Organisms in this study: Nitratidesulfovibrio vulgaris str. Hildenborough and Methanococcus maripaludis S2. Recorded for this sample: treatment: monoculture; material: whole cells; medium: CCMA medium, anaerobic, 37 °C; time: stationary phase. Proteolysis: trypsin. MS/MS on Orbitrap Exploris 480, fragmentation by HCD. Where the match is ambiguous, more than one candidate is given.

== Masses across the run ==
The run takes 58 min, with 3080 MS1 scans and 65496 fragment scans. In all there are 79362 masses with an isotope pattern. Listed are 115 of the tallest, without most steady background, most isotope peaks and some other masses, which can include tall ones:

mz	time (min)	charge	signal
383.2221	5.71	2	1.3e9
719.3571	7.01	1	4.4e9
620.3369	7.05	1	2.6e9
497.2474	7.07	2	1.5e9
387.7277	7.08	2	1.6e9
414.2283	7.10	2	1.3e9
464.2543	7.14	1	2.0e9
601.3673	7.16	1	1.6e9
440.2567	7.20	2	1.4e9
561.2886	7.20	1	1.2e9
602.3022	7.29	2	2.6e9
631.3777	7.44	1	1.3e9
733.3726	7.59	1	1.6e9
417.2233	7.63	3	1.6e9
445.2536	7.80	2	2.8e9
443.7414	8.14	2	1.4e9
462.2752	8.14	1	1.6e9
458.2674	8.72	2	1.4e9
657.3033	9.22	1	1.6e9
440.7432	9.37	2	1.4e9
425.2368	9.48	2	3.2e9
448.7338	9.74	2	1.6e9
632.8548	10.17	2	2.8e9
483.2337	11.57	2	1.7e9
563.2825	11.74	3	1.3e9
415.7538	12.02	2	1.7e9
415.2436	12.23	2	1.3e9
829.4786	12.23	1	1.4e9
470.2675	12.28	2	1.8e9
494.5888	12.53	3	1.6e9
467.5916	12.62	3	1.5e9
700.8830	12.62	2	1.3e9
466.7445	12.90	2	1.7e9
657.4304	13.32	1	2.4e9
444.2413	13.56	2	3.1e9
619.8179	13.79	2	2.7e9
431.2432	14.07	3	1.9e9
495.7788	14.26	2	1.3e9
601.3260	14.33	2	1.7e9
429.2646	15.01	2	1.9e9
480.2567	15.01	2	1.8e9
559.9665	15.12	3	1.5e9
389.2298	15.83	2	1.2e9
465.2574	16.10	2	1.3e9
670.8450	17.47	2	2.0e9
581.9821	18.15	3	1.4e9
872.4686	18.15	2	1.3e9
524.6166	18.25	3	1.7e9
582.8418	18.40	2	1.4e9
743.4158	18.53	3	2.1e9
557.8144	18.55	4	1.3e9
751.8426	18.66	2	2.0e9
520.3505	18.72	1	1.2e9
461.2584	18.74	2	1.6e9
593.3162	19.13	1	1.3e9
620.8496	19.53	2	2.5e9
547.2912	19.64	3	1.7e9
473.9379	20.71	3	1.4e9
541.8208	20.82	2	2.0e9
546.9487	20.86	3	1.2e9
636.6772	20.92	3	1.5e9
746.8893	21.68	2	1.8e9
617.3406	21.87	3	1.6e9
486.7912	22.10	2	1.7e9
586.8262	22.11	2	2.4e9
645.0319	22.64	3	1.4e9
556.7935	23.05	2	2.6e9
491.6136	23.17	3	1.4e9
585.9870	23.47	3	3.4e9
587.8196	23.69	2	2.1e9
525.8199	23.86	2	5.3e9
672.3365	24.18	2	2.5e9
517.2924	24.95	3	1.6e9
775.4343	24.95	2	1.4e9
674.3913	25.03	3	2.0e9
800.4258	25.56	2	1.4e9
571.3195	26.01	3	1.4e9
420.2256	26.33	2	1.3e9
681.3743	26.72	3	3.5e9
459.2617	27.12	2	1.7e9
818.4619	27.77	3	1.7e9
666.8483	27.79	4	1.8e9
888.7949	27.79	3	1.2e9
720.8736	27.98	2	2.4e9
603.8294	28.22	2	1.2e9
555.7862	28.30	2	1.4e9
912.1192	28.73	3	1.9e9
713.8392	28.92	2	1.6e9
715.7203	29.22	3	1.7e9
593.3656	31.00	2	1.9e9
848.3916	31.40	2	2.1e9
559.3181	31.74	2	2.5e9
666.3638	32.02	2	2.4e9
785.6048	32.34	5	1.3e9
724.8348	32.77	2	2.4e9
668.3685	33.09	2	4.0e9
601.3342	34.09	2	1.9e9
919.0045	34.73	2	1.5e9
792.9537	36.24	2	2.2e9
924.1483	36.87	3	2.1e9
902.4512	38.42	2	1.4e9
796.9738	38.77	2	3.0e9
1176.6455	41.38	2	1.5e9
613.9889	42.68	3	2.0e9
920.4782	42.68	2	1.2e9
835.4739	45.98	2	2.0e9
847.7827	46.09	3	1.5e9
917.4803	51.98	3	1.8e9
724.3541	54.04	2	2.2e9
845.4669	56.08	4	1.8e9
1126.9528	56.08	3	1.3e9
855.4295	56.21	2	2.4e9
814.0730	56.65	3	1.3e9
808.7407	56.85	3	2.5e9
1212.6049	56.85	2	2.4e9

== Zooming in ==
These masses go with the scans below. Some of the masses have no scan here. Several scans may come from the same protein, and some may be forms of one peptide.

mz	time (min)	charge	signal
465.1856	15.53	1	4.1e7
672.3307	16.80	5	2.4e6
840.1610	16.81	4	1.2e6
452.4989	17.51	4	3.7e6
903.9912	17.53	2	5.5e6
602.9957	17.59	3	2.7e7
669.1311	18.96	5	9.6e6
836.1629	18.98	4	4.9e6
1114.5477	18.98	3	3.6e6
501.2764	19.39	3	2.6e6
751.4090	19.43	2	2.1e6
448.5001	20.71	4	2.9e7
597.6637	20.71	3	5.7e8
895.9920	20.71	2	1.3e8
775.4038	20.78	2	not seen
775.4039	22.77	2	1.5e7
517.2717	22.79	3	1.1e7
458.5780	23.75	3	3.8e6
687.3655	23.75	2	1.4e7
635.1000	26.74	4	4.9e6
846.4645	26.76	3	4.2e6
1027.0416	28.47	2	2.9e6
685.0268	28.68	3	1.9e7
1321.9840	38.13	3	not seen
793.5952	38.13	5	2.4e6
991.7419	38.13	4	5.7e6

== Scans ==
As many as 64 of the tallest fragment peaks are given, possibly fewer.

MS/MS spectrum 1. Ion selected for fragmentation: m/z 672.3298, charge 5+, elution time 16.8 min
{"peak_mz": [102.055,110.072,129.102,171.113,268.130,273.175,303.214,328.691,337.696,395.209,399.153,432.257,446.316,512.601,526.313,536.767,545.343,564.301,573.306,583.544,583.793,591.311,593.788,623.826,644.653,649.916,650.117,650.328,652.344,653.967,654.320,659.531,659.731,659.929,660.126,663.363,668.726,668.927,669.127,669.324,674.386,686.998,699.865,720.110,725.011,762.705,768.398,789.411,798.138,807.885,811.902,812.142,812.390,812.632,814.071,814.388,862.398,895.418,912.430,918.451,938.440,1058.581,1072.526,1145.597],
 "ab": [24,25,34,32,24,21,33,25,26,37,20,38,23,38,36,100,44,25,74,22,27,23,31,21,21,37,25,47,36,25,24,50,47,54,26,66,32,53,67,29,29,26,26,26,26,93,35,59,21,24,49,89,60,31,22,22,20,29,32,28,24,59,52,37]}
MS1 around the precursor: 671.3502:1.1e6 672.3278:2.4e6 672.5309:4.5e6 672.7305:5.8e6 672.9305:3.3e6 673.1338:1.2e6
Peaks accounted for:
m/z 303.214: y2
m/z 432.257: y3
m/z 545.343: y4
m/z 273.175: y4++
m/z 674.386: y5
m/z 337.696: y5++
m/z 789.411: y6
m/z 395.209: y6++
m/z 918.451: y7
m/z 1072.526: y9
m/z 536.767: y9++
m/z 593.788: y10++
m/z 650.328: y11++
m/z 699.865: y12++
m/z 768.398: y13++
m/z 512.601: y13+++
m/z 591.311: y15+++
m/z 171.113: b2
m/z 652.344: b7
m/z 862.398: b16++
m/z 653.967: b18+++
m/z 686.998: b19+++
m/z 762.705: b21+++
m/z 814.071: b23+++
m/z 895.418: b25+++
m/z 938.440: b26+++
m/z 328.691: y5-H2O++
m/z 659.531: parent-CH4SO^5
m/z 668.726: parent-H2O^5
m/z 668.927: parent-NH3^5
m/z 399.153: int. PGED
m/z 102.055: imm E
m/z 110.072: imm H
m/z 659.731: parent-CH4SO^5 13C
m/z 659.929: parent-CH4SO^5 13C2
m/z 660.126: parent-CH4SO^5 13C3
m/z 669.127: parent-NH3^5 13C
m/z 669.324: parent-NH3^5 13C2
Peptide matches: {"IGSSHGIIM[+15.9949]DNSDKDHVHVLNPGEDEIEKR": "99%"}
Source protein: Uncharacterized protein (MMP0760, Q6LZ69)

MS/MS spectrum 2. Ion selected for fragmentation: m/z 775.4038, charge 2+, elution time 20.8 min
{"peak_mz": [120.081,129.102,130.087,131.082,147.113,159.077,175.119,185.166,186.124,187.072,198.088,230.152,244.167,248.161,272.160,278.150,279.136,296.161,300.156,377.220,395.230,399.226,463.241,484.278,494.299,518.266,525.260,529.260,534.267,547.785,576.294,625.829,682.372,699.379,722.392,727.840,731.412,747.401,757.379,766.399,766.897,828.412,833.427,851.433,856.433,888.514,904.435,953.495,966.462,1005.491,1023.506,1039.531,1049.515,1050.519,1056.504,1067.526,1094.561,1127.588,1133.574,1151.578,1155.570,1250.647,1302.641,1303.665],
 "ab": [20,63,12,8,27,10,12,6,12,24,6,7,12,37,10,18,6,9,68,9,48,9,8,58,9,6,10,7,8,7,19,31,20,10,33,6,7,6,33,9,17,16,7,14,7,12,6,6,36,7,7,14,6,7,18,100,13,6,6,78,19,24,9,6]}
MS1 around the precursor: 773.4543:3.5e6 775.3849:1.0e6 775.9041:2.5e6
Peaks accounted for:
m/z 147.113: y1
m/z 248.161: y2
m/z 395.230: y3
m/z 494.299: y4
m/z 722.392: y6
m/z 851.433: y7
m/z 966.462: y8
m/z 1094.561: y9
m/z 547.785: y9++
m/z 1151.578: y10
m/z 576.294: y10++
m/z 1250.647: y11
m/z 625.829: y11++
m/z 682.372: y12++
m/z 187.072: b2
m/z 300.156: b3
m/z 399.226: b4
m/z 828.412: b8
m/z 463.241: b9++
m/z 1056.504: b10
m/z 1155.570: b11
m/z 1302.641: b12
m/z 129.102: y1-H2O
m/z 130.087: y1-NH3
m/z 230.152: y2-H2O
m/z 377.220: y3-H2O
m/z 833.427: y7-H2O
m/z 1133.574: y10-H2O
m/z 159.077: a2
m/z 272.160: a3
m/z 766.399: parent-H2O++
m/z 186.124: int. GK
m/z 120.081: imm F
m/z 766.897: parent-H2O++ 13C
Peptide matches: {"GEIVGKDEPMVFTK": "99%"}
Source protein: Large ribosomal subunit protein eL20 (rpl18a, Q6M157)

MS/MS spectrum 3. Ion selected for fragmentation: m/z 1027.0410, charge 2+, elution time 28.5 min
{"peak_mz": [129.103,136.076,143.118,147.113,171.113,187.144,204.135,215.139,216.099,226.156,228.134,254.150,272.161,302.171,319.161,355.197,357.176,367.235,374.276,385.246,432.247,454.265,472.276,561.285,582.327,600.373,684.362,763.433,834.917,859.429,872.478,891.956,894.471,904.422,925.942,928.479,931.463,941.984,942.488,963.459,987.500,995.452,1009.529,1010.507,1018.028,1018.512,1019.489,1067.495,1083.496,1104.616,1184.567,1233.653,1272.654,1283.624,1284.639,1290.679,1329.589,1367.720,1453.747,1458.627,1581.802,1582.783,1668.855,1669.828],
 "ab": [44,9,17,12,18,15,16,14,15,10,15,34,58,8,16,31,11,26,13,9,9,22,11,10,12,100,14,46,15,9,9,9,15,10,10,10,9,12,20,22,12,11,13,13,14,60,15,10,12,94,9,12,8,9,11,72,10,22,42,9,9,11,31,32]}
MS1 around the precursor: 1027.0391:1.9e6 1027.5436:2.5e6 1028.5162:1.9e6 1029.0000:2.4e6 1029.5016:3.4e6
Peaks accounted for:
m/z 147.113: y1
m/z 374.276: y3
m/z 600.373: y5
m/z 763.433: y6
m/z 894.471: y7
m/z 1104.616: y9
m/z 1233.653: y10
m/z 1290.679: y11
m/z 1453.747: y12
m/z 1581.802: y13
m/z 834.917: y14++
m/z 941.984: y16++
m/z 171.113: b2
m/z 272.161: b3
m/z 385.246: b4
m/z 472.276: b5
m/z 129.103: y1-H2O
m/z 254.150: b3-H2O
m/z 367.235: b4-H2O
m/z 454.265: b5-H2O
m/z 582.327: b6-H2O
m/z 931.463: b9-H2O
m/z 143.118: a2
m/z 1018.028: parent-H2O++
m/z 1018.512: parent-NH3++
m/z 187.144: int. TI-CO
m/z 215.139: int. TI
m/z 216.099: int. SQ
m/z 302.171: int. TIS
m/z 136.076: imm Y
m/z 942.488: y16++ 13C
Peptide matches: {"AVTISQYGEPLMYPEKVK": "99%"}
Source protein: MoaA/nifB/pqqE family (MMP1638, Q6LWR8)
Likely also present: KPEKLEFDYVEDEIDGK/2 at m/z 1027.51, with y2 204.135, b2 226.156, y3 319.161, b3 355.197, y4 432.247, y5 561.285, y8 904.422, y9 1067.495, y11 1329.589, y12 1458.627

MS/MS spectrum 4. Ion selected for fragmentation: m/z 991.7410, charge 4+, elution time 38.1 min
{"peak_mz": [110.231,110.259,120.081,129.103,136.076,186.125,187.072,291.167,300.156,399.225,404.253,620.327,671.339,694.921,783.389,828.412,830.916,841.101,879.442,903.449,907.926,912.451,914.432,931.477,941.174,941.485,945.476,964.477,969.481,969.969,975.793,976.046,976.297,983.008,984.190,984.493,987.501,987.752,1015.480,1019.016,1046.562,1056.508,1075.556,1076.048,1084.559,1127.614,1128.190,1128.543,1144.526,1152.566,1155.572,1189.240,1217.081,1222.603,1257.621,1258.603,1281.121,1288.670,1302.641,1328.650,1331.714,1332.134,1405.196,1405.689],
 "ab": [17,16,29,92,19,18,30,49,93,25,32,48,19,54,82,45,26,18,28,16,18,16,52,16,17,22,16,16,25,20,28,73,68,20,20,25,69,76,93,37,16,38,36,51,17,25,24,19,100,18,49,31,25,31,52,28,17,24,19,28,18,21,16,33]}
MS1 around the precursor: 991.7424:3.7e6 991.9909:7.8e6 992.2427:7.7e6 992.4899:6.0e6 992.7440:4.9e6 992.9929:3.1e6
Compared with scan 2, the neutral mass is about 2414.14 Da heavier. The peaks in common include scan 2's b2, b3, b4, b8, b10, b11 and b12.
Peaks accounted for:
m/z 291.167: y3
m/z 404.253: y4
m/z 620.327: y6
m/z 783.389: y7
m/z 914.432: y8
m/z 1015.480: y9
m/z 1144.526: y10
m/z 1257.621: y11
m/z 1328.650: y12
m/z 907.926: y16++
m/z 964.477: y17++
m/z 1152.566: y20++
m/z 1217.081: y21++
m/z 1281.121: y22++
m/z 1405.196: y24++
m/z 1189.240: y31+++
m/z 187.072: b2
m/z 300.156: b3
m/z 399.225: b4
m/z 828.412: b8
m/z 1056.508: b10
m/z 1155.572: b11
m/z 1302.641: b12
m/z 830.916: b15++
m/z 912.451: b16++
m/z 969.481: b17++
m/z 1019.016: b18++
m/z 1075.556: b19++
m/z 841.101: b22+++
m/z 879.442: b23+++
m/z 129.103: y1-H2O
m/z 903.449: b16-H2O++
m/z 186.125: int. GK
m/z 120.081: imm F
m/z 136.076: imm Y
m/z 1076.048: b19++ 13C
m/z 1405.689: y24++ 13C
Peptide matches: {"GEIVGKDEPMVFTKEYNVLKENDALETMYSEIGSK": "99%"}
Source protein: Large ribosomal subunit protein eL20 (rpl18a, Q6M157)

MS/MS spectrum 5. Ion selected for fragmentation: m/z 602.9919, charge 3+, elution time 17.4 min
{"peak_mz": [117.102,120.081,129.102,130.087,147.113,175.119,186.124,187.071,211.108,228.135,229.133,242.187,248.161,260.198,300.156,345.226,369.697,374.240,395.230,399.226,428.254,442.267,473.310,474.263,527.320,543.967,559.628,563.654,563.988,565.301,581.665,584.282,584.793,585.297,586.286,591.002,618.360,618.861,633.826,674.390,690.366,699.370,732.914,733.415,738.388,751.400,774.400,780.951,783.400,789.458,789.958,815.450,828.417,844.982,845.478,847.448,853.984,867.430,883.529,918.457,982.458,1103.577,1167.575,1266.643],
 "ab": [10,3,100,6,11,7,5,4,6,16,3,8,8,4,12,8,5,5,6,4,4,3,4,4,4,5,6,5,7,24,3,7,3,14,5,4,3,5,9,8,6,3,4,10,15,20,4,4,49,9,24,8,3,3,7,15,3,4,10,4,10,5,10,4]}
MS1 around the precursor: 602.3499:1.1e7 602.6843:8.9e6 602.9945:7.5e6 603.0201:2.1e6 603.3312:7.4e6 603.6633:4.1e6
Relative to scan 2, the neutral mass is about 257.16 Da heavier. Shared peaks include that scan's y1, y2 and y3.
Peaks accounted for:
m/z 147.113: y1
m/z 248.161: y2
m/z 395.230: y3
m/z 738.388: y6
m/z 369.697: y6++
m/z 867.430: y7
m/z 982.458: y8
m/z 1167.575: y10
m/z 1266.643: y11
m/z 633.826: y11++
m/z 690.366: y12++
m/z 783.400: y14++
m/z 847.448: y15++
m/z 565.301: y15+++
m/z 242.187: b2
m/z 428.254: b4
m/z 129.102: y1-H2O
m/z 130.087: y1-NH3
m/z 674.390: y6-CH4SO
m/z 918.457: y8-CH4SO
m/z 1103.577: y10-CH4SO
m/z 751.400: y14-CH4SO++
m/z 774.400: y14-H2O++
m/z 815.450: y15-CH4SO++
m/z 581.665: parent-CH4SO+++
m/z 300.156: int. GEI
m/z 399.226: int. GEIV
m/z 120.081: imm F
Peptide matches: {"IKGEIVGKDEPM[+15.9949]VFTK": "90%"}
Source protein: Large ribosomal subunit protein eL20 (rpl18a, Q6M157)
Likely also present: VQLTQHSKPDVVVNIK/3 at m/z 602.35, with b2 228.135, y2 260.198, y3 374.240, b4 442.267, y4 473.310, y8 883.529

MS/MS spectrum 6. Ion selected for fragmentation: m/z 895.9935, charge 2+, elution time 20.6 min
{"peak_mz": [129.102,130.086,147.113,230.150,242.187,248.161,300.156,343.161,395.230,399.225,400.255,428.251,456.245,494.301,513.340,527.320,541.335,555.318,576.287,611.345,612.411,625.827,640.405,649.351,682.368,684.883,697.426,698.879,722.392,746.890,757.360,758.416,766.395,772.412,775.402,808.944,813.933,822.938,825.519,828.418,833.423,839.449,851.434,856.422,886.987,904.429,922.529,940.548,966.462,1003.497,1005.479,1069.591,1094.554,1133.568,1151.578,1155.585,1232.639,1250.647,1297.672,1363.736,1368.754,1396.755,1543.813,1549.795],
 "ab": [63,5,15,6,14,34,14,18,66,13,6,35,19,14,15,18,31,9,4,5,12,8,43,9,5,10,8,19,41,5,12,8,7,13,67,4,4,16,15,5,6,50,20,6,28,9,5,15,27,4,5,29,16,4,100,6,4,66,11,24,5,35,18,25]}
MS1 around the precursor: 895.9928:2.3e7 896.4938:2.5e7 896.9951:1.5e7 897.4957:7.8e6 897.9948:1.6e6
Compared with scan 5, the neutral mass is about 15.98 Da lighter. Shared peaks include scan 5's b2, b4, y1, y2 and y3. Shifted by that mass: that scan's y6 to 722.392, y7 to 851.434, y8 to 966.462, y10 to 1151.578, y11 to 1250.647.
Peaks accounted for:
m/z 147.113: y1
m/z 248.161: y2
m/z 395.230: y3
m/z 494.301: y4
m/z 722.392: y6
m/z 851.434: y7
m/z 966.462: y8
m/z 1094.554: y9
m/z 1151.578: y10
m/z 576.287: y10++
m/z 1250.647: y11
m/z 625.827: y11++
m/z 1363.736: y12
m/z 682.368: y12++
m/z 746.890: y13++
m/z 1549.795: y14
m/z 775.402: y14++
m/z 839.449: y15++
m/z 242.187: b2
m/z 428.251: b4
m/z 541.335: b5
m/z 640.405: b6
m/z 697.426: b7
m/z 825.519: b8
m/z 940.548: b9
m/z 1069.591: b10
m/z 649.351: b12++
m/z 1396.755: b13
m/z 698.879: b13++
m/z 1543.813: b14
m/z 772.412: b14++
m/z 822.938: b15++
m/z 129.102: y1-H2O
m/z 130.086: y1-NH3
m/z 230.150: y2-H2O
m/z 833.423: y7-H2O
m/z 1133.568: y10-H2O
m/z 1232.639: y11-H2O
m/z 766.395: y14-H2O++
m/z 922.529: b9-H2O
m/z 813.933: b15-H2O++
m/z 400.255: a4
m/z 513.340: a5
m/z 612.411: a6
m/z 1368.754: a13
m/z 886.987: parent-H2O++
m/z 300.156: int. GEI
m/z 399.225: int. GEIV
Peptide matches: {"IKGEIVGKDEPMVFTK": "99%"}
Source protein: Large ribosomal subunit protein eL20 (rpl18a, Q6M157)

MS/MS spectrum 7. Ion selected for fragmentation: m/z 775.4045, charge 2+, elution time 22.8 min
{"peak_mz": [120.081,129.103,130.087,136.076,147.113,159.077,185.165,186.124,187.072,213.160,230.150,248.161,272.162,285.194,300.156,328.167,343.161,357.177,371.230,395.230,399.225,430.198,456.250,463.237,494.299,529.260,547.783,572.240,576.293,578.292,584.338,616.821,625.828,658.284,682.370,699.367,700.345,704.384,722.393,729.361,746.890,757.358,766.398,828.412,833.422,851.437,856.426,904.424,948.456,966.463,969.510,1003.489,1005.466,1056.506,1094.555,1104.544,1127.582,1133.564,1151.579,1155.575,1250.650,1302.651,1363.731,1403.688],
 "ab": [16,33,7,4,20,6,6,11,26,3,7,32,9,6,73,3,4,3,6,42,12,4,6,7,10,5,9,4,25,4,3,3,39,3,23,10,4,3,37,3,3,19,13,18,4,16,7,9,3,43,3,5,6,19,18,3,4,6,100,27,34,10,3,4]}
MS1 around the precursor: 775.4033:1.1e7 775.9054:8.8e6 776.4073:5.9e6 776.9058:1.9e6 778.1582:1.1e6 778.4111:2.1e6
Same precursor as scan 2, but 2 min later. The peaks in common include that scan's y8, y9, y9++, y10, y10++, y11, y11++ and y12++.
Peaks accounted for:
m/z 147.113: y1
m/z 248.161: y2
m/z 395.230: y3
m/z 494.299: y4
m/z 722.393: y6
m/z 851.437: y7
m/z 966.463: y8
m/z 1094.555: y9
m/z 547.783: y9++
m/z 1151.579: y10
m/z 576.293: y10++
m/z 1250.650: y11
m/z 625.828: y11++
m/z 1363.731: y12
m/z 682.370: y12++
m/z 746.890: y13++
m/z 187.072: b2
m/z 300.156: b3
m/z 399.225: b4
m/z 456.250: b5
m/z 584.338: b6
m/z 699.367: b7
m/z 828.412: b8
m/z 463.237: b9++
m/z 1056.506: b10
m/z 1155.575: b11
m/z 578.292: b11++
m/z 1302.651: b12
m/z 1403.688: b13
m/z 129.103: y1-H2O
m/z 130.087: y1-NH3
m/z 230.150: y2-H2O
m/z 704.384: y6-H2O
m/z 833.422: y7-H2O
m/z 948.456: y8-H2O
m/z 1133.564: y10-H2O
m/z 616.821: y11-H2O++
m/z 159.077: a2
m/z 272.162: a3
m/z 371.230: a4
m/z 1127.582: a11
m/z 766.398: parent-H2O++
m/z 185.165: int. IV-CO
m/z 186.124: int. GK
m/z 213.160: int. IV
m/z 285.194: int. VGK
m/z 328.167: int. PMV
m/z 120.081: imm F
Peptide matches: {"GEIVGKDEPMVFTK": "99%"}
Source protein: Large ribosomal subunit protein eL20 (rpl18a, Q6M157)

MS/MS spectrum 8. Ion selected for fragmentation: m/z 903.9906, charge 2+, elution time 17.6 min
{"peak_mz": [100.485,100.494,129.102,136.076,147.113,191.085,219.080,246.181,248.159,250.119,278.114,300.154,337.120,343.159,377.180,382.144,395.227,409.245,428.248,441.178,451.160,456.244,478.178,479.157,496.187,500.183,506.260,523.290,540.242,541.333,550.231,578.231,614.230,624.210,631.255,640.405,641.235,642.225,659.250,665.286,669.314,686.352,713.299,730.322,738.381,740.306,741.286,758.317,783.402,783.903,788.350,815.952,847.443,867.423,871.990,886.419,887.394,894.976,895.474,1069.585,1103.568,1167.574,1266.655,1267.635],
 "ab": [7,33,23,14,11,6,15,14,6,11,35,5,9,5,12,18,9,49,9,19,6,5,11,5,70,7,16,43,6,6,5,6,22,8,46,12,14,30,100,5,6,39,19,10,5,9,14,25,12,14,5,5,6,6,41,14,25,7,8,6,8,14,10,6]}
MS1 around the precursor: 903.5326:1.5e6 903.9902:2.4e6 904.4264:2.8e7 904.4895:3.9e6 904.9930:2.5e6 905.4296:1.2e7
The same neutral mass as scan 5, in a different charge state and at about the same time. The peaks in common include that scan's y2, y3, y6, y7, y10, y11, y14++ and y15++.
Peaks accounted for:
m/z 147.113: y1
m/z 248.159: y2
m/z 395.227: y3
m/z 738.381: y6
m/z 867.423: y7
m/z 1167.574: y10
m/z 1266.655: y11
m/z 783.402: y14++
m/z 847.443: y15++
m/z 428.248: b4
m/z 541.333: b5
m/z 640.405: b6
m/z 1069.585: b10
m/z 129.102: y1-H2O
m/z 1103.568: y10-CH4SO
m/z 871.990: parent-CH4SO++
m/z 894.976: parent-H2O++
m/z 895.474: parent-NH3++
m/z 783.903: y14++ 13C
Peptide matches: {"IKGEIVGKDEPM[+15.9949]VFTK": "90%"}
Source protein: Large ribosomal subunit protein eL20 (rpl18a, Q6M157)

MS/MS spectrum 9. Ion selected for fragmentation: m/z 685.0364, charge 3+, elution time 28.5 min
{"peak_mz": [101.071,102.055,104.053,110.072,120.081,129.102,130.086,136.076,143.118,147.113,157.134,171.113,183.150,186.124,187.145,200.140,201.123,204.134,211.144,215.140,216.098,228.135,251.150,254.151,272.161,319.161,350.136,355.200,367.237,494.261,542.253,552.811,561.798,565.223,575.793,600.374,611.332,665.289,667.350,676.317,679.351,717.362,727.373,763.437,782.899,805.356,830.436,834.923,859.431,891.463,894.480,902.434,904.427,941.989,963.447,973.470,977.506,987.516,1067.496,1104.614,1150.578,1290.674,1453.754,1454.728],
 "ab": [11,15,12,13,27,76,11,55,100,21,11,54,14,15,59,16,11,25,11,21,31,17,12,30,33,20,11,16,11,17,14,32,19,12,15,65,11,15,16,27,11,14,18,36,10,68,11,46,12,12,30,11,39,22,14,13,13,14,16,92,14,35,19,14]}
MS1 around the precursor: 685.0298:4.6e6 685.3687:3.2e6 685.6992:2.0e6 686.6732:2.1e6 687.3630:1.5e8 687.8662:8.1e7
The same neutral mass as scan 3, at another charge and at about the same time. Recurring here: that scan's y5, y6, y7, y9, y11, y12, y14++ and y16++.
Peaks accounted for:
m/z 147.113: y1
m/z 600.374: y5
m/z 763.437: y6
m/z 894.480: y7
m/z 1104.614: y9
m/z 552.811: y9++
m/z 1290.674: y11
m/z 1453.754: y12
m/z 727.373: y12++
m/z 834.923: y14++
m/z 891.463: y15++
m/z 941.989: y16++
m/z 171.113: b2
m/z 272.161: b3
m/z 129.102: y1-H2O
m/z 130.086: y1-NH3
m/z 782.899: y13-NH3++
m/z 254.151: b3-H2O
m/z 367.237: b4-H2O
m/z 143.118: a2
m/z 679.351: parent-NH3+++
m/z 183.150: int. PL-CO
m/z 187.145: int. TI-CO
m/z 201.123: int. VT
m/z 211.144: int. PL
m/z 215.140: int. TI
m/z 216.098: int. SQ
m/z 350.136: int. YGE
m/z 101.071: imm Q
m/z 102.055: imm E
m/z 104.053: imm M
m/z 136.076: imm Y
Peptide matches: {"AVTISQYGEPLMYPEKVK": "90%"}
Source protein: MoaA/nifB/pqqE family (MMP1638, Q6LWR8)
Likely also present: KPEKLEFDYVEDEIDGK/3 at m/z 685.34, with y2 204.134, y3 319.161, b3 355.200, y6 676.317, y7 805.356, y8 904.427, b8 987.516, y9 1067.496, b9 1150.578

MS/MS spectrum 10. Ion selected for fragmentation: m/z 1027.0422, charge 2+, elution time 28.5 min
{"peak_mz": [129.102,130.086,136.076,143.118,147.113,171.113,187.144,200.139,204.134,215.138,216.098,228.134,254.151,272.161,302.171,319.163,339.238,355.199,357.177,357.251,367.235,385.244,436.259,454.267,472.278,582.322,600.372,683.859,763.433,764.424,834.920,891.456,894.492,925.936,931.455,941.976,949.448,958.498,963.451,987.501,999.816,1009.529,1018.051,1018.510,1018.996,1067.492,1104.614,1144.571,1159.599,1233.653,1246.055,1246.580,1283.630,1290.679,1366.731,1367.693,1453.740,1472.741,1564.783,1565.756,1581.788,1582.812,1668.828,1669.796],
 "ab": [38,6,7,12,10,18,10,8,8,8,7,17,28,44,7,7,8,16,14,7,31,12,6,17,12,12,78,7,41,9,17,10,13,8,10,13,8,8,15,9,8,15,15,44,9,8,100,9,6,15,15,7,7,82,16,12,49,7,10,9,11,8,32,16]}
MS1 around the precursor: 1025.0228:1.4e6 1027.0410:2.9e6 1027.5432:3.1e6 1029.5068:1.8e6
Same precursor as scan 3 and at about the same time. Shared peaks include that scan's y6, y9, y10, y11, y12, y13, y14++ and y16++.
Peaks accounted for:
m/z 147.113: y1
m/z 600.372: y5
m/z 763.433: y6
m/z 1104.614: y9
m/z 1233.653: y10
m/z 1290.679: y11
m/z 1453.740: y12
m/z 1581.788: y13
m/z 1668.828: y14
m/z 834.920: y14++
m/z 891.456: y15++
m/z 941.976: y16++
m/z 171.113: b2
m/z 272.161: b3
m/z 385.244: b4
m/z 472.278: b5
m/z 1159.599: b11
m/z 129.102: y1-H2O
m/z 130.086: y1-NH3
m/z 357.251: y3-NH3
m/z 1564.783: y13-NH3
m/z 254.151: b3-H2O
m/z 367.235: b4-H2O
m/z 454.267: b5-H2O
m/z 582.322: b6-H2O
m/z 931.455: b9-H2O
m/z 143.118: a2
m/z 187.144: int. TI-CO
m/z 215.138: int. TI
m/z 216.098: int. SQ
m/z 302.171: int. TIS
m/z 355.199: int. PEK
m/z 136.076: imm Y
Peptide matches: {"AVTISQYGEPLMYPEKVK": "99%"}
Source protein: MoaA/nifB/pqqE family (MMP1638, Q6LWR8)

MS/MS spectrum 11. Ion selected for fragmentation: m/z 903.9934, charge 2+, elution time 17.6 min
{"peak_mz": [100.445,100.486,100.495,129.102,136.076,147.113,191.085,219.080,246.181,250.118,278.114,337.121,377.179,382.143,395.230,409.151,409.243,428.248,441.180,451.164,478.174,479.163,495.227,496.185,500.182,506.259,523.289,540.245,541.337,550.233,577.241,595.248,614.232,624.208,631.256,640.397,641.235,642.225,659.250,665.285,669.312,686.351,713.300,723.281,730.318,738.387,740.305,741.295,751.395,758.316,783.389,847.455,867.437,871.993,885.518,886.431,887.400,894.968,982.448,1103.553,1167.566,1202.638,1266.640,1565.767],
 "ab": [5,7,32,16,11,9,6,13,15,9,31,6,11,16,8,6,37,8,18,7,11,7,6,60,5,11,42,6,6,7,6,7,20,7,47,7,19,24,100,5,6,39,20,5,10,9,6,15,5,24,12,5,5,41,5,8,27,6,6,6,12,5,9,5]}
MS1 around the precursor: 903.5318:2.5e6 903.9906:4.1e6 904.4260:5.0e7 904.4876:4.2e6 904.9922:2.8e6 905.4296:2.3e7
The same precursor as scan 8 and at about the same time. Recurring here: scan 8's y1, y3, y6, y7, y10, y11, y14++ and y15++.
Peaks accounted for:
m/z 147.113: y1
m/z 395.230: y3
m/z 738.387: y6
m/z 867.437: y7
m/z 982.448: y8
m/z 1167.566: y10
m/z 1266.640: y11
m/z 1565.767: y14
m/z 783.389: y14++
m/z 847.455: y15++
m/z 428.248: b4
m/z 541.337: b5
m/z 640.397: b6
m/z 129.102: y1-H2O
m/z 1202.638: y11-CH4SO
m/z 751.395: y14-CH4SO++
m/z 871.993: parent-CH4SO++
m/z 894.968: parent-H2O++
Peptide matches: {"IKGEIVGKDEPM[+15.9949]VFTK": "90%"}
Source protein: Large ribosomal subunit protein eL20 (rpl18a, Q6M157)

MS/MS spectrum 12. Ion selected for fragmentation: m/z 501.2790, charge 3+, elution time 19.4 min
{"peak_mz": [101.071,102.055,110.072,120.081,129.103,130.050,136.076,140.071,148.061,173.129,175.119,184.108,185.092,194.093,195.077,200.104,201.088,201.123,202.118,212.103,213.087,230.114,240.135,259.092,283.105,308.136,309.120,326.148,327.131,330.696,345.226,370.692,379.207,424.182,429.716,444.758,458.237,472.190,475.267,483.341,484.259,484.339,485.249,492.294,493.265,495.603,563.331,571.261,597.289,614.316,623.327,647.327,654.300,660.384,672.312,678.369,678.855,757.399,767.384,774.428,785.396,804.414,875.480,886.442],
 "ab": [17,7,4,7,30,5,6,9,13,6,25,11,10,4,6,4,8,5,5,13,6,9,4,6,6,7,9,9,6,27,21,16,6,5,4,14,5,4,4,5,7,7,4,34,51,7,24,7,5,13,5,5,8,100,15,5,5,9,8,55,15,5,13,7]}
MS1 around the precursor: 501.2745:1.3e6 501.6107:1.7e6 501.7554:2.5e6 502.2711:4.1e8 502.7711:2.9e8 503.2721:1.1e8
Peaks accounted for:
m/z 148.061: y1
m/z 647.327: y5
m/z 444.758: y7++
m/z 623.327: y10++
m/z 614.316: b5
m/z 492.294: b8++
m/z 130.050: y1-H2O
m/z 259.092: y2-H2O
m/z 757.399: y6-H2O
m/z 379.207: y6-H2O++
m/z 493.265: y8-H2O++
m/z 678.369: y11-H2O++
m/z 678.855: y11-NH3++
m/z 240.135: b2-NH3
m/z 120.081: b2-H2O++
m/z 597.289: b5-NH3
m/z 495.603: parent-NH3+++
m/z 101.071: imm Q
m/z 102.055: imm E
Peptide matches: {"KQLEDLKKELEE": "90%"}
Source protein: Uncharacterized protein (MMP0760, Q6LZ69)
Likely also present: QTNPAFGIR/2 at m/z 502.27, with y1 175.119, b2 230.114, y3 345.226, y5 563.331, y6 660.384, y7 774.428, y8 875.480

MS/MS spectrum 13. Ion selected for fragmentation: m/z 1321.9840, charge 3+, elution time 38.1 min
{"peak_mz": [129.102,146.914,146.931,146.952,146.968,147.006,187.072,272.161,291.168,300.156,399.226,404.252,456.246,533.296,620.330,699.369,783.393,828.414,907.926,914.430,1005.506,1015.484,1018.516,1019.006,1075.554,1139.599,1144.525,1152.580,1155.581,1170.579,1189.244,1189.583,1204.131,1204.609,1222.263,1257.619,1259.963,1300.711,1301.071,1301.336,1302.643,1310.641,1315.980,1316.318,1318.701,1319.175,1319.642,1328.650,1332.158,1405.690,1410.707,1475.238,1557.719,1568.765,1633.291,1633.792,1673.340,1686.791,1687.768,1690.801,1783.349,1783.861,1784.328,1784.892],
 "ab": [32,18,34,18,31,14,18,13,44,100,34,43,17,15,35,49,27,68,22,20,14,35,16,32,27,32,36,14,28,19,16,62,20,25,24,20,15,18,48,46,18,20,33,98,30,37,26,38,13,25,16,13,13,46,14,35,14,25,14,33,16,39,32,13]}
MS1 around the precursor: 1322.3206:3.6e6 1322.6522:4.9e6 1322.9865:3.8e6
Same neutral mass as scan 4, in a different charge state and at about the same time. Shared peaks include scan 4's y6, y7, y8, y9, y10, y11, y12 and y16++.
Peaks accounted for:
m/z 291.168: y3
m/z 404.252: y4
m/z 533.296: y5
m/z 620.330: y6
m/z 783.393: y7
m/z 914.430: y8
m/z 1015.484: y9
m/z 1144.525: y10
m/z 1257.619: y11
m/z 1328.650: y12
m/z 1557.719: y14
m/z 907.926: y16++
m/z 1568.765: y27++
m/z 1633.291: y28++
m/z 1690.801: y29++
m/z 1783.349: y31++
m/z 1222.263: y32+++
m/z 1259.963: y33+++
m/z 187.072: b2
m/z 300.156: b3
m/z 399.226: b4
m/z 456.246: b5
m/z 699.369: b7
m/z 828.414: b8
m/z 1155.581: b11
m/z 1302.643: b12
m/z 1019.006: b18++
m/z 1075.554: b19++
m/z 1139.599: b20++
m/z 1204.131: b21++
m/z 1410.707: b25++
m/z 1475.238: b26++
m/z 129.102: y1-H2O
m/z 1310.641: y12-H2O
m/z 1005.506: y18-NH3++
m/z 272.161: a3
m/z 1315.980: parent-H2O+++
m/z 1316.318: parent-NH3+++
m/z 1633.792: y28++ 13C
m/z 1783.861: y31++ 13C
Peptide matches: {"GEIVGKDEPMVFTKEYNVLKENDALETMYSEIGSK": "99%"}
Source protein: Large ribosomal subunit protein eL20 (rpl18a, Q6M157)

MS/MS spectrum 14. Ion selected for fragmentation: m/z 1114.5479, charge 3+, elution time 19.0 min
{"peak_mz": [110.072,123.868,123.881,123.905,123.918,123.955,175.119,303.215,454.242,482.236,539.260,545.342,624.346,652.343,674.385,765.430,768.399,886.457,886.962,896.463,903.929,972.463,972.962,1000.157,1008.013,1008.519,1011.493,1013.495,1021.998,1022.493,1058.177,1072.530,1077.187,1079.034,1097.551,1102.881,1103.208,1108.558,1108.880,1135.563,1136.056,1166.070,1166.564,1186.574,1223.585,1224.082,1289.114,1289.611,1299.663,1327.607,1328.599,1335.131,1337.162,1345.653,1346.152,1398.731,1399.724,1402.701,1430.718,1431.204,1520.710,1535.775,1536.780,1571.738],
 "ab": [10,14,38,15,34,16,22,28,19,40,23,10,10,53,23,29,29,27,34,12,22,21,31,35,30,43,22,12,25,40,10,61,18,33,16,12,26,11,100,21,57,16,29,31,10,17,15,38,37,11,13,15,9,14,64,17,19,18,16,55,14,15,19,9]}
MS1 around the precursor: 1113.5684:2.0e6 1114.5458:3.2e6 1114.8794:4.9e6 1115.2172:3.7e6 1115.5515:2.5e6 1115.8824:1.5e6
Against scan 1, the neutral mass is about 15.99 Da lighter. Recurring here: that scan's b7, y2, y4, y5, y9 and y13++.
Peaks accounted for:
m/z 175.119: y1
m/z 303.215: y2
m/z 545.342: y4
m/z 674.385: y5
m/z 1072.530: y9
m/z 1186.574: y10
m/z 1299.663: y11
m/z 1398.731: y12
m/z 1535.775: y13
m/z 768.399: y13++
m/z 886.457: y15++
m/z 1008.013: y17++
m/z 1166.070: y20++
m/z 1223.585: y21++
m/z 1289.114: y22++
m/z 1345.653: y23++
m/z 1430.718: y25++
m/z 482.236: b5
m/z 539.260: b6
m/z 652.343: b7
m/z 765.430: b8
m/z 896.463: b9
m/z 1011.493: b10
m/z 1327.607: b13
m/z 903.929: b17++
m/z 972.463: b18++
m/z 1021.998: b19++
m/z 1135.563: b21++
m/z 1013.495: b19-NH3++
m/z 454.242: a5
m/z 624.346: a7
m/z 1108.558: parent-H2O+++
m/z 1108.880: parent-NH3+++
m/z 110.072: imm H
m/z 886.962: y15++ 13C
m/z 972.962: b18++ 13C
m/z 1008.519: y17++ 13C
m/z 1022.493: b19++ 13C
m/z 1166.564: y20++ 13C
m/z 1224.082: y21++ 13C
m/z 1289.611: y22++ 13C
m/z 1328.599: b13 13C
m/z 1399.724: y12 13C
m/z 1536.780: y13 13C
Peptide matches: {"IGSSHGIIMDNSDKDHVHVLNPGEDEIEKR": "99%"}
Source protein: Uncharacterized protein (MMP0760, Q6LZ69)

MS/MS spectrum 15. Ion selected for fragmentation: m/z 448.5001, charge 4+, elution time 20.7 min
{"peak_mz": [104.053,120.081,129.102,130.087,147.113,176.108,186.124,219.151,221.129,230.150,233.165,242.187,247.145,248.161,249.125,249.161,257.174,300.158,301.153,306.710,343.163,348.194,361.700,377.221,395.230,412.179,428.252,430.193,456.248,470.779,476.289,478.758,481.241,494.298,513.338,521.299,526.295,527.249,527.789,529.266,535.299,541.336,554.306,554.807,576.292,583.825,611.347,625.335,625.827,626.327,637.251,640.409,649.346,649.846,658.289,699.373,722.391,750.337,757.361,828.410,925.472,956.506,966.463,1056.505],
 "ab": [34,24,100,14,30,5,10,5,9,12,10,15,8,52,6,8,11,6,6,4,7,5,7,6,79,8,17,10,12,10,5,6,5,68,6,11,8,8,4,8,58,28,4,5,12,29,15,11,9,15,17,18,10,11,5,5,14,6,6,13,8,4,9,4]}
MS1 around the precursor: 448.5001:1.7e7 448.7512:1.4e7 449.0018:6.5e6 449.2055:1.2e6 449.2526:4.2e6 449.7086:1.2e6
Same neutral mass as scan 6, at another charge and at about the same time. Shared peaks include that scan's y1, y2, y3, y4, y6, y8, y10++ and y11++.
Peaks accounted for:
m/z 147.113: y1
m/z 248.161: y2
m/z 395.230: y3
m/z 494.298: y4
m/z 625.335: y5
m/z 722.391: y6
m/z 361.700: y6++
m/z 966.463: y8
m/z 576.292: y10++
m/z 625.827: y11++
m/z 242.187: b2
m/z 428.252: b4
m/z 541.336: b5
m/z 640.409: b6
m/z 470.779: b9++
m/z 535.299: b10++
m/z 583.825: b11++
m/z 649.346: b12++
m/z 129.102: y1-H2O
m/z 130.087: y1-NH3
m/z 230.150: y2-H2O
m/z 377.221: y3-H2O
m/z 476.289: y4-H2O
m/z 526.295: b10-H2O++
m/z 513.338: a5
m/z 186.124: int. KG
m/z 219.151: int. VF-CO
m/z 221.129: int. FT-CO
m/z 247.145: int. VF
m/z 249.125: int. FT
m/z 300.158: int. GEI
m/z 301.153: int. GKD
m/z 348.194: int. VFT
m/z 430.193: int. GKDE
m/z 104.053: imm M
m/z 120.081: imm F
m/z 649.846: b12++ 13C
Peptide matches: {"IKGEIVGKDEPMVFTK": "99%"}
Source protein: Large ribosomal subunit protein eL20 (rpl18a, Q6M157)

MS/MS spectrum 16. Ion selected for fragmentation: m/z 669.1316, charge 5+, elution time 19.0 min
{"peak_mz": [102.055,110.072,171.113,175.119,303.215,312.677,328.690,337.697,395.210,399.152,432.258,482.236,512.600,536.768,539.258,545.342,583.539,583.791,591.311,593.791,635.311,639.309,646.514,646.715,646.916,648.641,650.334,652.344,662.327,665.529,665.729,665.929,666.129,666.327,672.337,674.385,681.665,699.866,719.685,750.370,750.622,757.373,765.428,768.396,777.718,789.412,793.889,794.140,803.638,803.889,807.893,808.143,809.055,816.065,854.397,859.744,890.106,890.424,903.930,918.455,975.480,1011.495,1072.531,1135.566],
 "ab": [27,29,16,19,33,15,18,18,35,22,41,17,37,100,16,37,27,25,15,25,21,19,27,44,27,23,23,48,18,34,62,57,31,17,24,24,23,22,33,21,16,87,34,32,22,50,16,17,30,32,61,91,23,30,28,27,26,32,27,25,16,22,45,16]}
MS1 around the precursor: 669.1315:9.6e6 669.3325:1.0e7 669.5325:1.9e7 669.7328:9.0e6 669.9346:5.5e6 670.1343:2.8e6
Same neutral mass as scan 14, in a different charge state and at about the same time. Shared peaks include that scan's b17++, b21++, y1, y2, y4, y5, y9 and y13++.
Peaks accounted for:
m/z 175.119: y1
m/z 303.215: y2
m/z 432.258: y3
m/z 545.342: y4
m/z 674.385: y5
m/z 337.697: y5++
m/z 789.412: y6
m/z 395.210: y6++
m/z 918.455: y7
m/z 975.480: y8
m/z 1072.531: y9
m/z 536.768: y9++
m/z 593.791: y10++
m/z 650.334: y11++
m/z 699.866: y12++
m/z 768.396: y13++
m/z 512.600: y13+++
m/z 591.311: y15+++
m/z 777.718: y20+++
m/z 816.065: y21+++
m/z 859.744: y22+++
m/z 646.514: y29^5
m/z 171.113: b2
m/z 482.236: b5
m/z 539.258: b6
m/z 652.344: b7
m/z 765.428: b8
m/z 1011.495: b10
m/z 854.397: b16++
m/z 903.930: b17++
m/z 648.641: b18+++
m/z 681.665: b19+++
m/z 1135.566: b21++
m/z 757.373: b21+++
m/z 328.690: y5-H2O++
m/z 665.529: parent-H2O^5
m/z 665.729: parent-NH3^5
m/z 399.152: int. PGED
m/z 102.055: imm E
m/z 110.072: imm H
m/z 646.715: y29^5 13C
m/z 646.916: y29^5 13C2
m/z 665.929: parent-NH3^5 13C
m/z 666.129: parent-NH3^5 13C2
m/z 666.327: parent-NH3^5 13C3
Peptide matches: {"IGSSHGIIMDNSDKDHVHVLNPGEDEIEKR": "99%"}
Source protein: Uncharacterized protein (MMP0760, Q6LZ69)

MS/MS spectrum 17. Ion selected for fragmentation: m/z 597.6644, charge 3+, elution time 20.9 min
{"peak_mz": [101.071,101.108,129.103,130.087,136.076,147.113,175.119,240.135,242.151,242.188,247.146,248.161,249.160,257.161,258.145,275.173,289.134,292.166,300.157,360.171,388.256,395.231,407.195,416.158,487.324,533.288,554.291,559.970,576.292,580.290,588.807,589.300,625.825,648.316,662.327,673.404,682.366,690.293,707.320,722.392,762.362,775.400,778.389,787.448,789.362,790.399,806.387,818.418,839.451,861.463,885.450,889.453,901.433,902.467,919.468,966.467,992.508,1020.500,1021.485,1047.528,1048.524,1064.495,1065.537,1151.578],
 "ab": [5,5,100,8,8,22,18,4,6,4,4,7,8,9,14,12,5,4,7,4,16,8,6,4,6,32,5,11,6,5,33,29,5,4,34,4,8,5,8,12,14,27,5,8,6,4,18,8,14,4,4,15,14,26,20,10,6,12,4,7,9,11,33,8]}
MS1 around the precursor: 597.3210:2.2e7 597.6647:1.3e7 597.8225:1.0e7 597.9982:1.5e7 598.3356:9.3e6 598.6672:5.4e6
The same neutral mass as scan 15, at another charge and at about the same time. Recurring here: that scan's b2, y1, y2, y3, y6, y8, y10++ and y11++.
Peaks accounted for:
m/z 147.113: y1
m/z 248.161: y2
m/z 395.231: y3
m/z 722.392: y6
m/z 966.467: y8
m/z 1151.578: y10
m/z 576.292: y10++
m/z 625.825: y11++
m/z 682.366: y12++
m/z 775.400: y14++
m/z 839.451: y15++
m/z 559.970: y15+++
m/z 242.188: b2
m/z 129.103: y1-H2O
m/z 130.087: y1-NH3
m/z 101.108: imm K
Peptide matches: {"IKGEIVGKDEPMVFTK": "99%"}
Source protein: Large ribosomal subunit protein eL20 (rpl18a, Q6M157)

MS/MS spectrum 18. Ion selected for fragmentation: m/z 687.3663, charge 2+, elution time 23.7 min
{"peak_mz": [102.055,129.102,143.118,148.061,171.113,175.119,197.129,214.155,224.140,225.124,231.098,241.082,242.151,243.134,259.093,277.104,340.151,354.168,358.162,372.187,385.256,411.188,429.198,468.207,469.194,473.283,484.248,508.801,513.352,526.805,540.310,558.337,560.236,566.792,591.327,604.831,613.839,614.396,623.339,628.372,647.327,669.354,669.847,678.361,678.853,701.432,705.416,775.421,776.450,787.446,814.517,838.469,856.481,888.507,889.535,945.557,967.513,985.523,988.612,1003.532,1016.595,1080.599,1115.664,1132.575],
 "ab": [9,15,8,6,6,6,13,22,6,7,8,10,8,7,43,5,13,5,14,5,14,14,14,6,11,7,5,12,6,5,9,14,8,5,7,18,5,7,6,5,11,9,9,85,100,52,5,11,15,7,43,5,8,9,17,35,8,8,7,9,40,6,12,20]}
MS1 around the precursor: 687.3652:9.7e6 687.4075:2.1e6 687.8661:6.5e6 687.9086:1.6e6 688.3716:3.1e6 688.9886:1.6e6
Against scan 12, this peptide measures about 128.10 Da lighter. Shared peaks include scan 12's y1, y5 and y10++.
Peaks accounted for:
m/z 148.061: y1
m/z 277.104: y2
m/z 647.327: y5
m/z 775.421: y6
m/z 888.507: y7
m/z 1003.532: y8
m/z 1132.575: y9
m/z 566.792: y9++
m/z 623.339: y10++
m/z 242.151: b2
m/z 613.839: b10++
m/z 259.093: y2-H2O
m/z 985.523: y8-H2O
m/z 224.140: b2-H2O
m/z 225.124: b2-NH3
m/z 354.168: b3-NH3
m/z 468.207: b4-H2O
m/z 469.194: b4-NH3
m/z 838.469: b7-NH3
m/z 967.513: b8-NH3
m/z 1080.599: b9-NH3
m/z 540.310: b9-H2O++
m/z 604.831: b10-H2O++
m/z 214.155: a2
m/z 678.361: parent-H2O++
m/z 678.853: parent-NH3++
m/z 243.134: int. LE
m/z 340.151: int. LED-H2O
m/z 358.162: int. LED
m/z 102.055: imm E
Peptide matches: {"QLEDLKKELEE": "99%"}
Source protein: Uncharacterized protein (MMP0760, Q6LZ69)

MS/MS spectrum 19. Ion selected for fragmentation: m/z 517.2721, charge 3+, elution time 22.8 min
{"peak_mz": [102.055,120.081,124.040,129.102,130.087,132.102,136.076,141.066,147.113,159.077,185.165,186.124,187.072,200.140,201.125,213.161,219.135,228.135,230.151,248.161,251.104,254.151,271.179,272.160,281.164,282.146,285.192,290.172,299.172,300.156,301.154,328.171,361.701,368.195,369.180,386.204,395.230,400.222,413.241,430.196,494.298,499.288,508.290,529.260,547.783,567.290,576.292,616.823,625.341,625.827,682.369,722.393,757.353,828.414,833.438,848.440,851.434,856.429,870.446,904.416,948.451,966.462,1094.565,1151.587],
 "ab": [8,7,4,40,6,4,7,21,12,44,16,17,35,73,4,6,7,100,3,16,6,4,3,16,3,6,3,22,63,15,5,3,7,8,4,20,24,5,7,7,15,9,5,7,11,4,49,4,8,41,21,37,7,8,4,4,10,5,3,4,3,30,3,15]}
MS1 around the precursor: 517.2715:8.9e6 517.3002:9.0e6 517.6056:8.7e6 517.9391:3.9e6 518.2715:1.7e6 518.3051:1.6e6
Same neutral mass as scan 7, in a different charge state and at about the same time. Recurring here: scan 7's y7, y8, y9, y9++, y10, y10++, y11++ and y12++.
Peaks accounted for:
m/z 147.113: y1
m/z 248.161: y2
m/z 395.230: y3
m/z 494.298: y4
m/z 625.341: y5
m/z 722.393: y6
m/z 361.701: y6++
m/z 851.434: y7
m/z 966.462: y8
m/z 1094.565: y9
m/z 547.783: y9++
m/z 1151.587: y10
m/z 576.292: y10++
m/z 625.827: y11++
m/z 682.369: y12++
m/z 187.072: b2
m/z 300.156: b3
m/z 828.414: b8
m/z 129.102: y1-H2O
m/z 130.087: y1-NH3
m/z 230.151: y2-H2O
m/z 948.451: y8-H2O
m/z 567.290: y10-H2O++
m/z 616.823: y11-H2O++
m/z 282.146: b3-H2O
m/z 159.077: a2
m/z 272.160: a3
m/z 185.165: int. IV-CO
m/z 186.124: int. GK
m/z 213.161: int. IV
m/z 285.192: int. VGK
m/z 301.154: int. GKD
m/z 328.171: int. PMV
m/z 400.222: int. VGKD
m/z 430.196: int. GKDE
m/z 102.055: imm E
m/z 120.081: imm F
Peptide matches: {"GEIVGKDEPMVFTK": "99%"}
Source protein: Large ribosomal subunit protein eL20 (rpl18a, Q6M157)

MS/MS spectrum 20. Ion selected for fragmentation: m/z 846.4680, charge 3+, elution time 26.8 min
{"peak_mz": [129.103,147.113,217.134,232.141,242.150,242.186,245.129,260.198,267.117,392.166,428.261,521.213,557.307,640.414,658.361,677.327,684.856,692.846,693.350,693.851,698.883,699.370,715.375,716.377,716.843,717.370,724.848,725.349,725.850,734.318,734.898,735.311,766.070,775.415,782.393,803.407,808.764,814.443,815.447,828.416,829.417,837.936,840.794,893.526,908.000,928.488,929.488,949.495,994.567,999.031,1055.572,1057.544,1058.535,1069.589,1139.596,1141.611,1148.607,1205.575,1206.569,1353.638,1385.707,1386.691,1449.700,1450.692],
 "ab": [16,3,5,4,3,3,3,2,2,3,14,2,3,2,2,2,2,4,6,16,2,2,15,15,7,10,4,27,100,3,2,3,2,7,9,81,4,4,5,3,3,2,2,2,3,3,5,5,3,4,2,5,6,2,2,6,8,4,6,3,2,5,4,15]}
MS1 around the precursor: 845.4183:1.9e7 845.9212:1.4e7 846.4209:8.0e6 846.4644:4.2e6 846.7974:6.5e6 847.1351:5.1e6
Against scan 6, the neutral mass is about 746.41 Da heavier. The peaks in common include scan 6's b2, b6, b10, b13++ and y1. Moved by the same mass, divided by the ion's charge: that scan's y2 to 994.567 (y8 here), y10++ to 949.495 (y16++ here), y11++ to 999.031 (y17++ here), y12++ to 1055.572 (y18++ here), y14++ to 1148.607 (y20++ here).
Peaks accounted for:
m/z 147.113: y1
m/z 260.198: y2
m/z 893.526: y7
m/z 994.567: y8
m/z 1141.611: y9
m/z 734.898: y12++
m/z 949.495: y16++
m/z 999.031: y17++
m/z 1055.572: y18++
m/z 1148.607: y20++
m/z 766.070: y20+++
m/z 242.186: b2
m/z 640.414: b6
m/z 1069.589: b10
m/z 698.883: b13++
m/z 1139.596: b20++
m/z 129.103: y1-H2O
m/z 814.443: b15-NH3++
m/z 840.794: parent-NH3+++
Peptide matches: {"IKGEIVGKDEPMVFTKEYNVLK": "90%"}
Source protein: Large ribosomal subunit protein eL20 (rpl18a, Q6M157)
Likely also present: GAIPFM[+15.9949]ENVGTEPVGR/2 at m/z 845.42, with y2 232.141, b3 242.150, y4 428.261, y5 557.307, y7 715.375, y9 928.488

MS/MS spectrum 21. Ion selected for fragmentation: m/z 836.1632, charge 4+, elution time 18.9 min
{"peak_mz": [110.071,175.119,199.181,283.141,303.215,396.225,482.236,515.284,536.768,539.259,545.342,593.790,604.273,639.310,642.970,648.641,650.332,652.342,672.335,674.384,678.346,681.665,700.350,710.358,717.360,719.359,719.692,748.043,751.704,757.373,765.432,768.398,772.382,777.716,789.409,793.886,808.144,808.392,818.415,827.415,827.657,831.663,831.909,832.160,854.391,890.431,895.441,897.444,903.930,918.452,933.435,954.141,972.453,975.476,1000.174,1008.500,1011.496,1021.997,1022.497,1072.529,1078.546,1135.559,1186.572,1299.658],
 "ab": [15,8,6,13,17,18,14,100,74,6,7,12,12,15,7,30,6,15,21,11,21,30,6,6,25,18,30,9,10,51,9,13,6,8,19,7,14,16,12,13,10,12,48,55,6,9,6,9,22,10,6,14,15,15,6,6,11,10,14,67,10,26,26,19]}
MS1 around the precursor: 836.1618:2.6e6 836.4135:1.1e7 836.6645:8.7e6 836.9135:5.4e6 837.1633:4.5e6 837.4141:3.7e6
Same neutral mass as scan 14, at another charge and at about the same time. Shared peaks include scan 14's y1, y2, y4, y5, y9, y10, y11 and y13++.
Peaks accounted for:
m/z 175.119: y1
m/z 303.215: y2
m/z 545.342: y4
m/z 674.384: y5
m/z 789.409: y6
m/z 918.452: y7
m/z 975.476: y8
m/z 1072.529: y9
m/z 536.768: y9++
m/z 1186.572: y10
m/z 593.790: y10++
m/z 1299.658: y11
m/z 650.332: y11++
m/z 768.398: y13++
m/z 777.716: y20+++
m/z 897.444: y23+++
m/z 954.141: y25+++
m/z 482.236: b5
m/z 539.259: b6
m/z 652.342: b7
m/z 765.432: b8
m/z 1011.496: b10
m/z 854.391: b16++
m/z 903.930: b17++
m/z 972.453: b18++
m/z 648.641: b18+++
m/z 1021.997: b19++
m/z 681.665: b19+++
m/z 719.359: b20+++
m/z 1135.559: b21++
m/z 757.373: b21+++
m/z 772.382: y6-NH3
m/z 831.663: parent-H2O++++
m/z 831.909: parent-NH3++++
m/z 110.071: imm H
m/z 719.692: b20+++ 13C
m/z 832.160: parent-NH3++++ 13C
m/z 1022.497: b19++ 13C
Peptide matches: {"IGSSHGIIMDNSDKDHVHVLNPGEDEIEKR": "99%"}
Source protein: Uncharacterized protein (MMP0760, Q6LZ69)

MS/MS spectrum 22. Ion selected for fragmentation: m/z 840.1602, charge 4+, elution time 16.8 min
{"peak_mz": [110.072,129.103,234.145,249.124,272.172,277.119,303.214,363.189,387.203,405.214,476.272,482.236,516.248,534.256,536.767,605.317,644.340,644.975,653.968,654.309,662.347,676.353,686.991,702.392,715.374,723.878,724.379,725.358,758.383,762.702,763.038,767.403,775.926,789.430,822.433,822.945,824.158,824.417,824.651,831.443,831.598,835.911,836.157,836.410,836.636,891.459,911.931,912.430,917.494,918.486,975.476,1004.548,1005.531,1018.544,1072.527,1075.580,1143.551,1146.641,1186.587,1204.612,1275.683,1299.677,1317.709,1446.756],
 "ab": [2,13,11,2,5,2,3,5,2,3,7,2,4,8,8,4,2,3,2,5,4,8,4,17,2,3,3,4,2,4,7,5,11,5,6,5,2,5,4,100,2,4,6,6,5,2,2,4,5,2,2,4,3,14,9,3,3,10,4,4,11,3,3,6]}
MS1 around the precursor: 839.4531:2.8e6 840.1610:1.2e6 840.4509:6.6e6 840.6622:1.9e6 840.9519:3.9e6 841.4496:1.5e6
The same neutral mass as scan 1, in a different charge state and at about the same time. The peaks in common include that scan's b18+++, b19+++, b21+++, y2, y9 and y9++.
Peaks accounted for:
m/z 303.214: y2
m/z 975.476: y8
m/z 1072.527: y9
m/z 536.767: y9++
m/z 482.236: b5
m/z 911.931: b17++
m/z 653.968: b18+++
m/z 686.991: b19+++
m/z 1143.551: b21++
m/z 762.702: b21+++
m/z 824.158: parent-CH4SO++++
m/z 110.072: imm H
m/z 763.038: b21+++ 13C
m/z 912.430: b17++ 13C
Peptide matches: {"IGSSHGIIM[+15.9949]DNSDKDHVHVLNPGEDEIEKR": "90%"}
Source protein: Uncharacterized protein (MMP0760, Q6LZ69)
Likely also present: EFKEKTQIAELESK/2 at m/z 840.45, with y2 234.145, b2 277.119, y3 363.189, b3 405.214, y4 476.272, b4 534.256, y5 605.317, b5 662.347, y6 676.353, y7 789.430, b7 891.459, y8 917.494, b8 1004.548, y9 1018.544, b9 1075.580, y10 1146.641, y11 1275.683, b11 1317.709, b12 1446.756

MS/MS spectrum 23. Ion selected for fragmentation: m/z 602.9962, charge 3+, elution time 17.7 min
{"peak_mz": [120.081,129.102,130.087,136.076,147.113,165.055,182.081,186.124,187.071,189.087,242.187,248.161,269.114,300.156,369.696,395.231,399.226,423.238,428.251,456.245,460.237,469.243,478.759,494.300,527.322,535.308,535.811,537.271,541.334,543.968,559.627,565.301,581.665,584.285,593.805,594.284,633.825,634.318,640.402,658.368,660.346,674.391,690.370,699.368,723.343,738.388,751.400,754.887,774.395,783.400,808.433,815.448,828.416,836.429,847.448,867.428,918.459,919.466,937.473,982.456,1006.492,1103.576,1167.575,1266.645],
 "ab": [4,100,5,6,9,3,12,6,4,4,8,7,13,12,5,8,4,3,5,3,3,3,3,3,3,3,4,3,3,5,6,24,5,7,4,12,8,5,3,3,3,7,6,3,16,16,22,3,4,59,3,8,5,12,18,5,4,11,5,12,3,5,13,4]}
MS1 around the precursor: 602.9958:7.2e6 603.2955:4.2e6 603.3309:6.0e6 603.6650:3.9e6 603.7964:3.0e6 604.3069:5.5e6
The same neutral mass as scan 8, at another charge and at about the same time. The peaks in common include that scan's y2, y3, y6, y7, y10, y11, y14++ and y15++.
Peaks accounted for:
m/z 147.113: y1
m/z 248.161: y2
m/z 395.231: y3
m/z 494.300: y4
m/z 738.388: y6
m/z 369.696: y6++
m/z 867.428: y7
m/z 982.456: y8
m/z 1167.575: y10
m/z 584.285: y10++
m/z 1266.645: y11
m/z 633.825: y11++
m/z 690.370: y12++
m/z 754.887: y13++
m/z 783.400: y14++
m/z 847.448: y15++
m/z 565.301: y15+++
m/z 242.187: b2
m/z 428.251: b4
m/z 541.334: b5
m/z 640.402: b6
m/z 129.102: y1-H2O
m/z 130.087: y1-NH3
m/z 674.391: y6-CH4SO
m/z 918.459: y8-CH4SO
m/z 1103.576: y10-CH4SO
m/z 658.368: y12-CH4SO++
m/z 751.400: y14-CH4SO++
m/z 774.395: y14-H2O++
m/z 815.448: y15-CH4SO++
m/z 581.665: parent-CH4SO+++
m/z 300.156: int. GEI
m/z 399.226: int. GEIV
m/z 120.081: imm F
Peptide matches: {"IKGEIVGKDEPM[+15.9949]VFTK": "99%"}
Source protein: Large ribosomal subunit protein eL20 (rpl18a, Q6M157)

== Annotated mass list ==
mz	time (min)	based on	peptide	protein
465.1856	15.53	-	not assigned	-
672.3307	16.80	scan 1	IGSSHGIIM[+15.9949]DNSDKDHVHVLNPGEDEIEKR	Uncharacterized protein (Q6LZ69)
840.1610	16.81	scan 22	IGSSHGIIM[+15.9949]DNSDKDHVHVLNPGEDEIEKR	Uncharacterized protein (Q6LZ69)
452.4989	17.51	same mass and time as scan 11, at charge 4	IKGEIVGKDEPM[+15.9949]VFTK	rpl18a
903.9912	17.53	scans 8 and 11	IKGEIVGKDEPM[+15.9949]VFTK	rpl18a
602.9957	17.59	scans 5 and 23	IKGEIVGKDEPM[+15.9949]VFTK	rpl18a
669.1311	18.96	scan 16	IGSSHGIIMDNSDKDHVHVLNPGEDEIEKR	Uncharacterized protein (Q6LZ69)
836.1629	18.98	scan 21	IGSSHGIIMDNSDKDHVHVLNPGEDEIEKR	Uncharacterized protein (Q6LZ69)
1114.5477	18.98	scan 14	IGSSHGIIMDNSDKDHVHVLNPGEDEIEKR	Uncharacterized protein (Q6LZ69)
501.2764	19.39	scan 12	KQLEDLKKELEE	Uncharacterized protein (Q6LZ69)
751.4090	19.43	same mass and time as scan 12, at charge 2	KQLEDLKKELEE	Uncharacterized protein (Q6LZ69)
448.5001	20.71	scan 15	IKGEIVGKDEPMVFTK	rpl18a
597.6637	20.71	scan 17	IKGEIVGKDEPMVFTK	rpl18a
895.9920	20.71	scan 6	IKGEIVGKDEPMVFTK	rpl18a
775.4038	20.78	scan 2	GEIVGKDEPMVFTK	rpl18a
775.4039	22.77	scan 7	GEIVGKDEPMVFTK	rpl18a
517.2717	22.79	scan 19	GEIVGKDEPMVFTK	rpl18a
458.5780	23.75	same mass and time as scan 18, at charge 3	QLEDLKKELEE	Uncharacterized protein (Q6LZ69)
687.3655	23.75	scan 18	QLEDLKKELEE	Uncharacterized protein (Q6LZ69)
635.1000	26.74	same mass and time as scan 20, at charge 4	IKGEIVGKDEPMVFTKEYNVLK	rpl18a
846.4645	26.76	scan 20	IKGEIVGKDEPMVFTKEYNVLK	rpl18a
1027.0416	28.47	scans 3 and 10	AVTISQYGEPLMYPEKVK	MoaA/nifB/pqqE family (Q6LWR8)
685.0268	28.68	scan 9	AVTISQYGEPLMYPEKVK	MoaA/nifB/pqqE family (Q6LWR8)
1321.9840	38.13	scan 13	GEIVGKDEPMVFTKEYNVLKENDALETMYSEIGSK	rpl18a
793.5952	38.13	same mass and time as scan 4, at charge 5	GEIVGKDEPMVFTKEYNVLKENDALETMYSEIGSK	rpl18a
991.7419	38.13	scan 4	GEIVGKDEPMVFTKEYNVLKENDALETMYSEIGSK	rpl18a

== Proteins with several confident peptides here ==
- Scans 1, 12, 14, 16, 18, 21 and 22: 3 peptides of Uncharacterized protein (MMP0760, Q6LZ69). These scans cover residues 9-38 and 65-76 of its 76 residues.
- Scans 2, 4, 5, 6, 7, 8, 11, 13, 15, 17, 19, 20 and 23: 4 peptides of Large ribosomal subunit protein eL20 (rpl18a, Q6M157). These scans cover residues 7-43 of its 76 residues.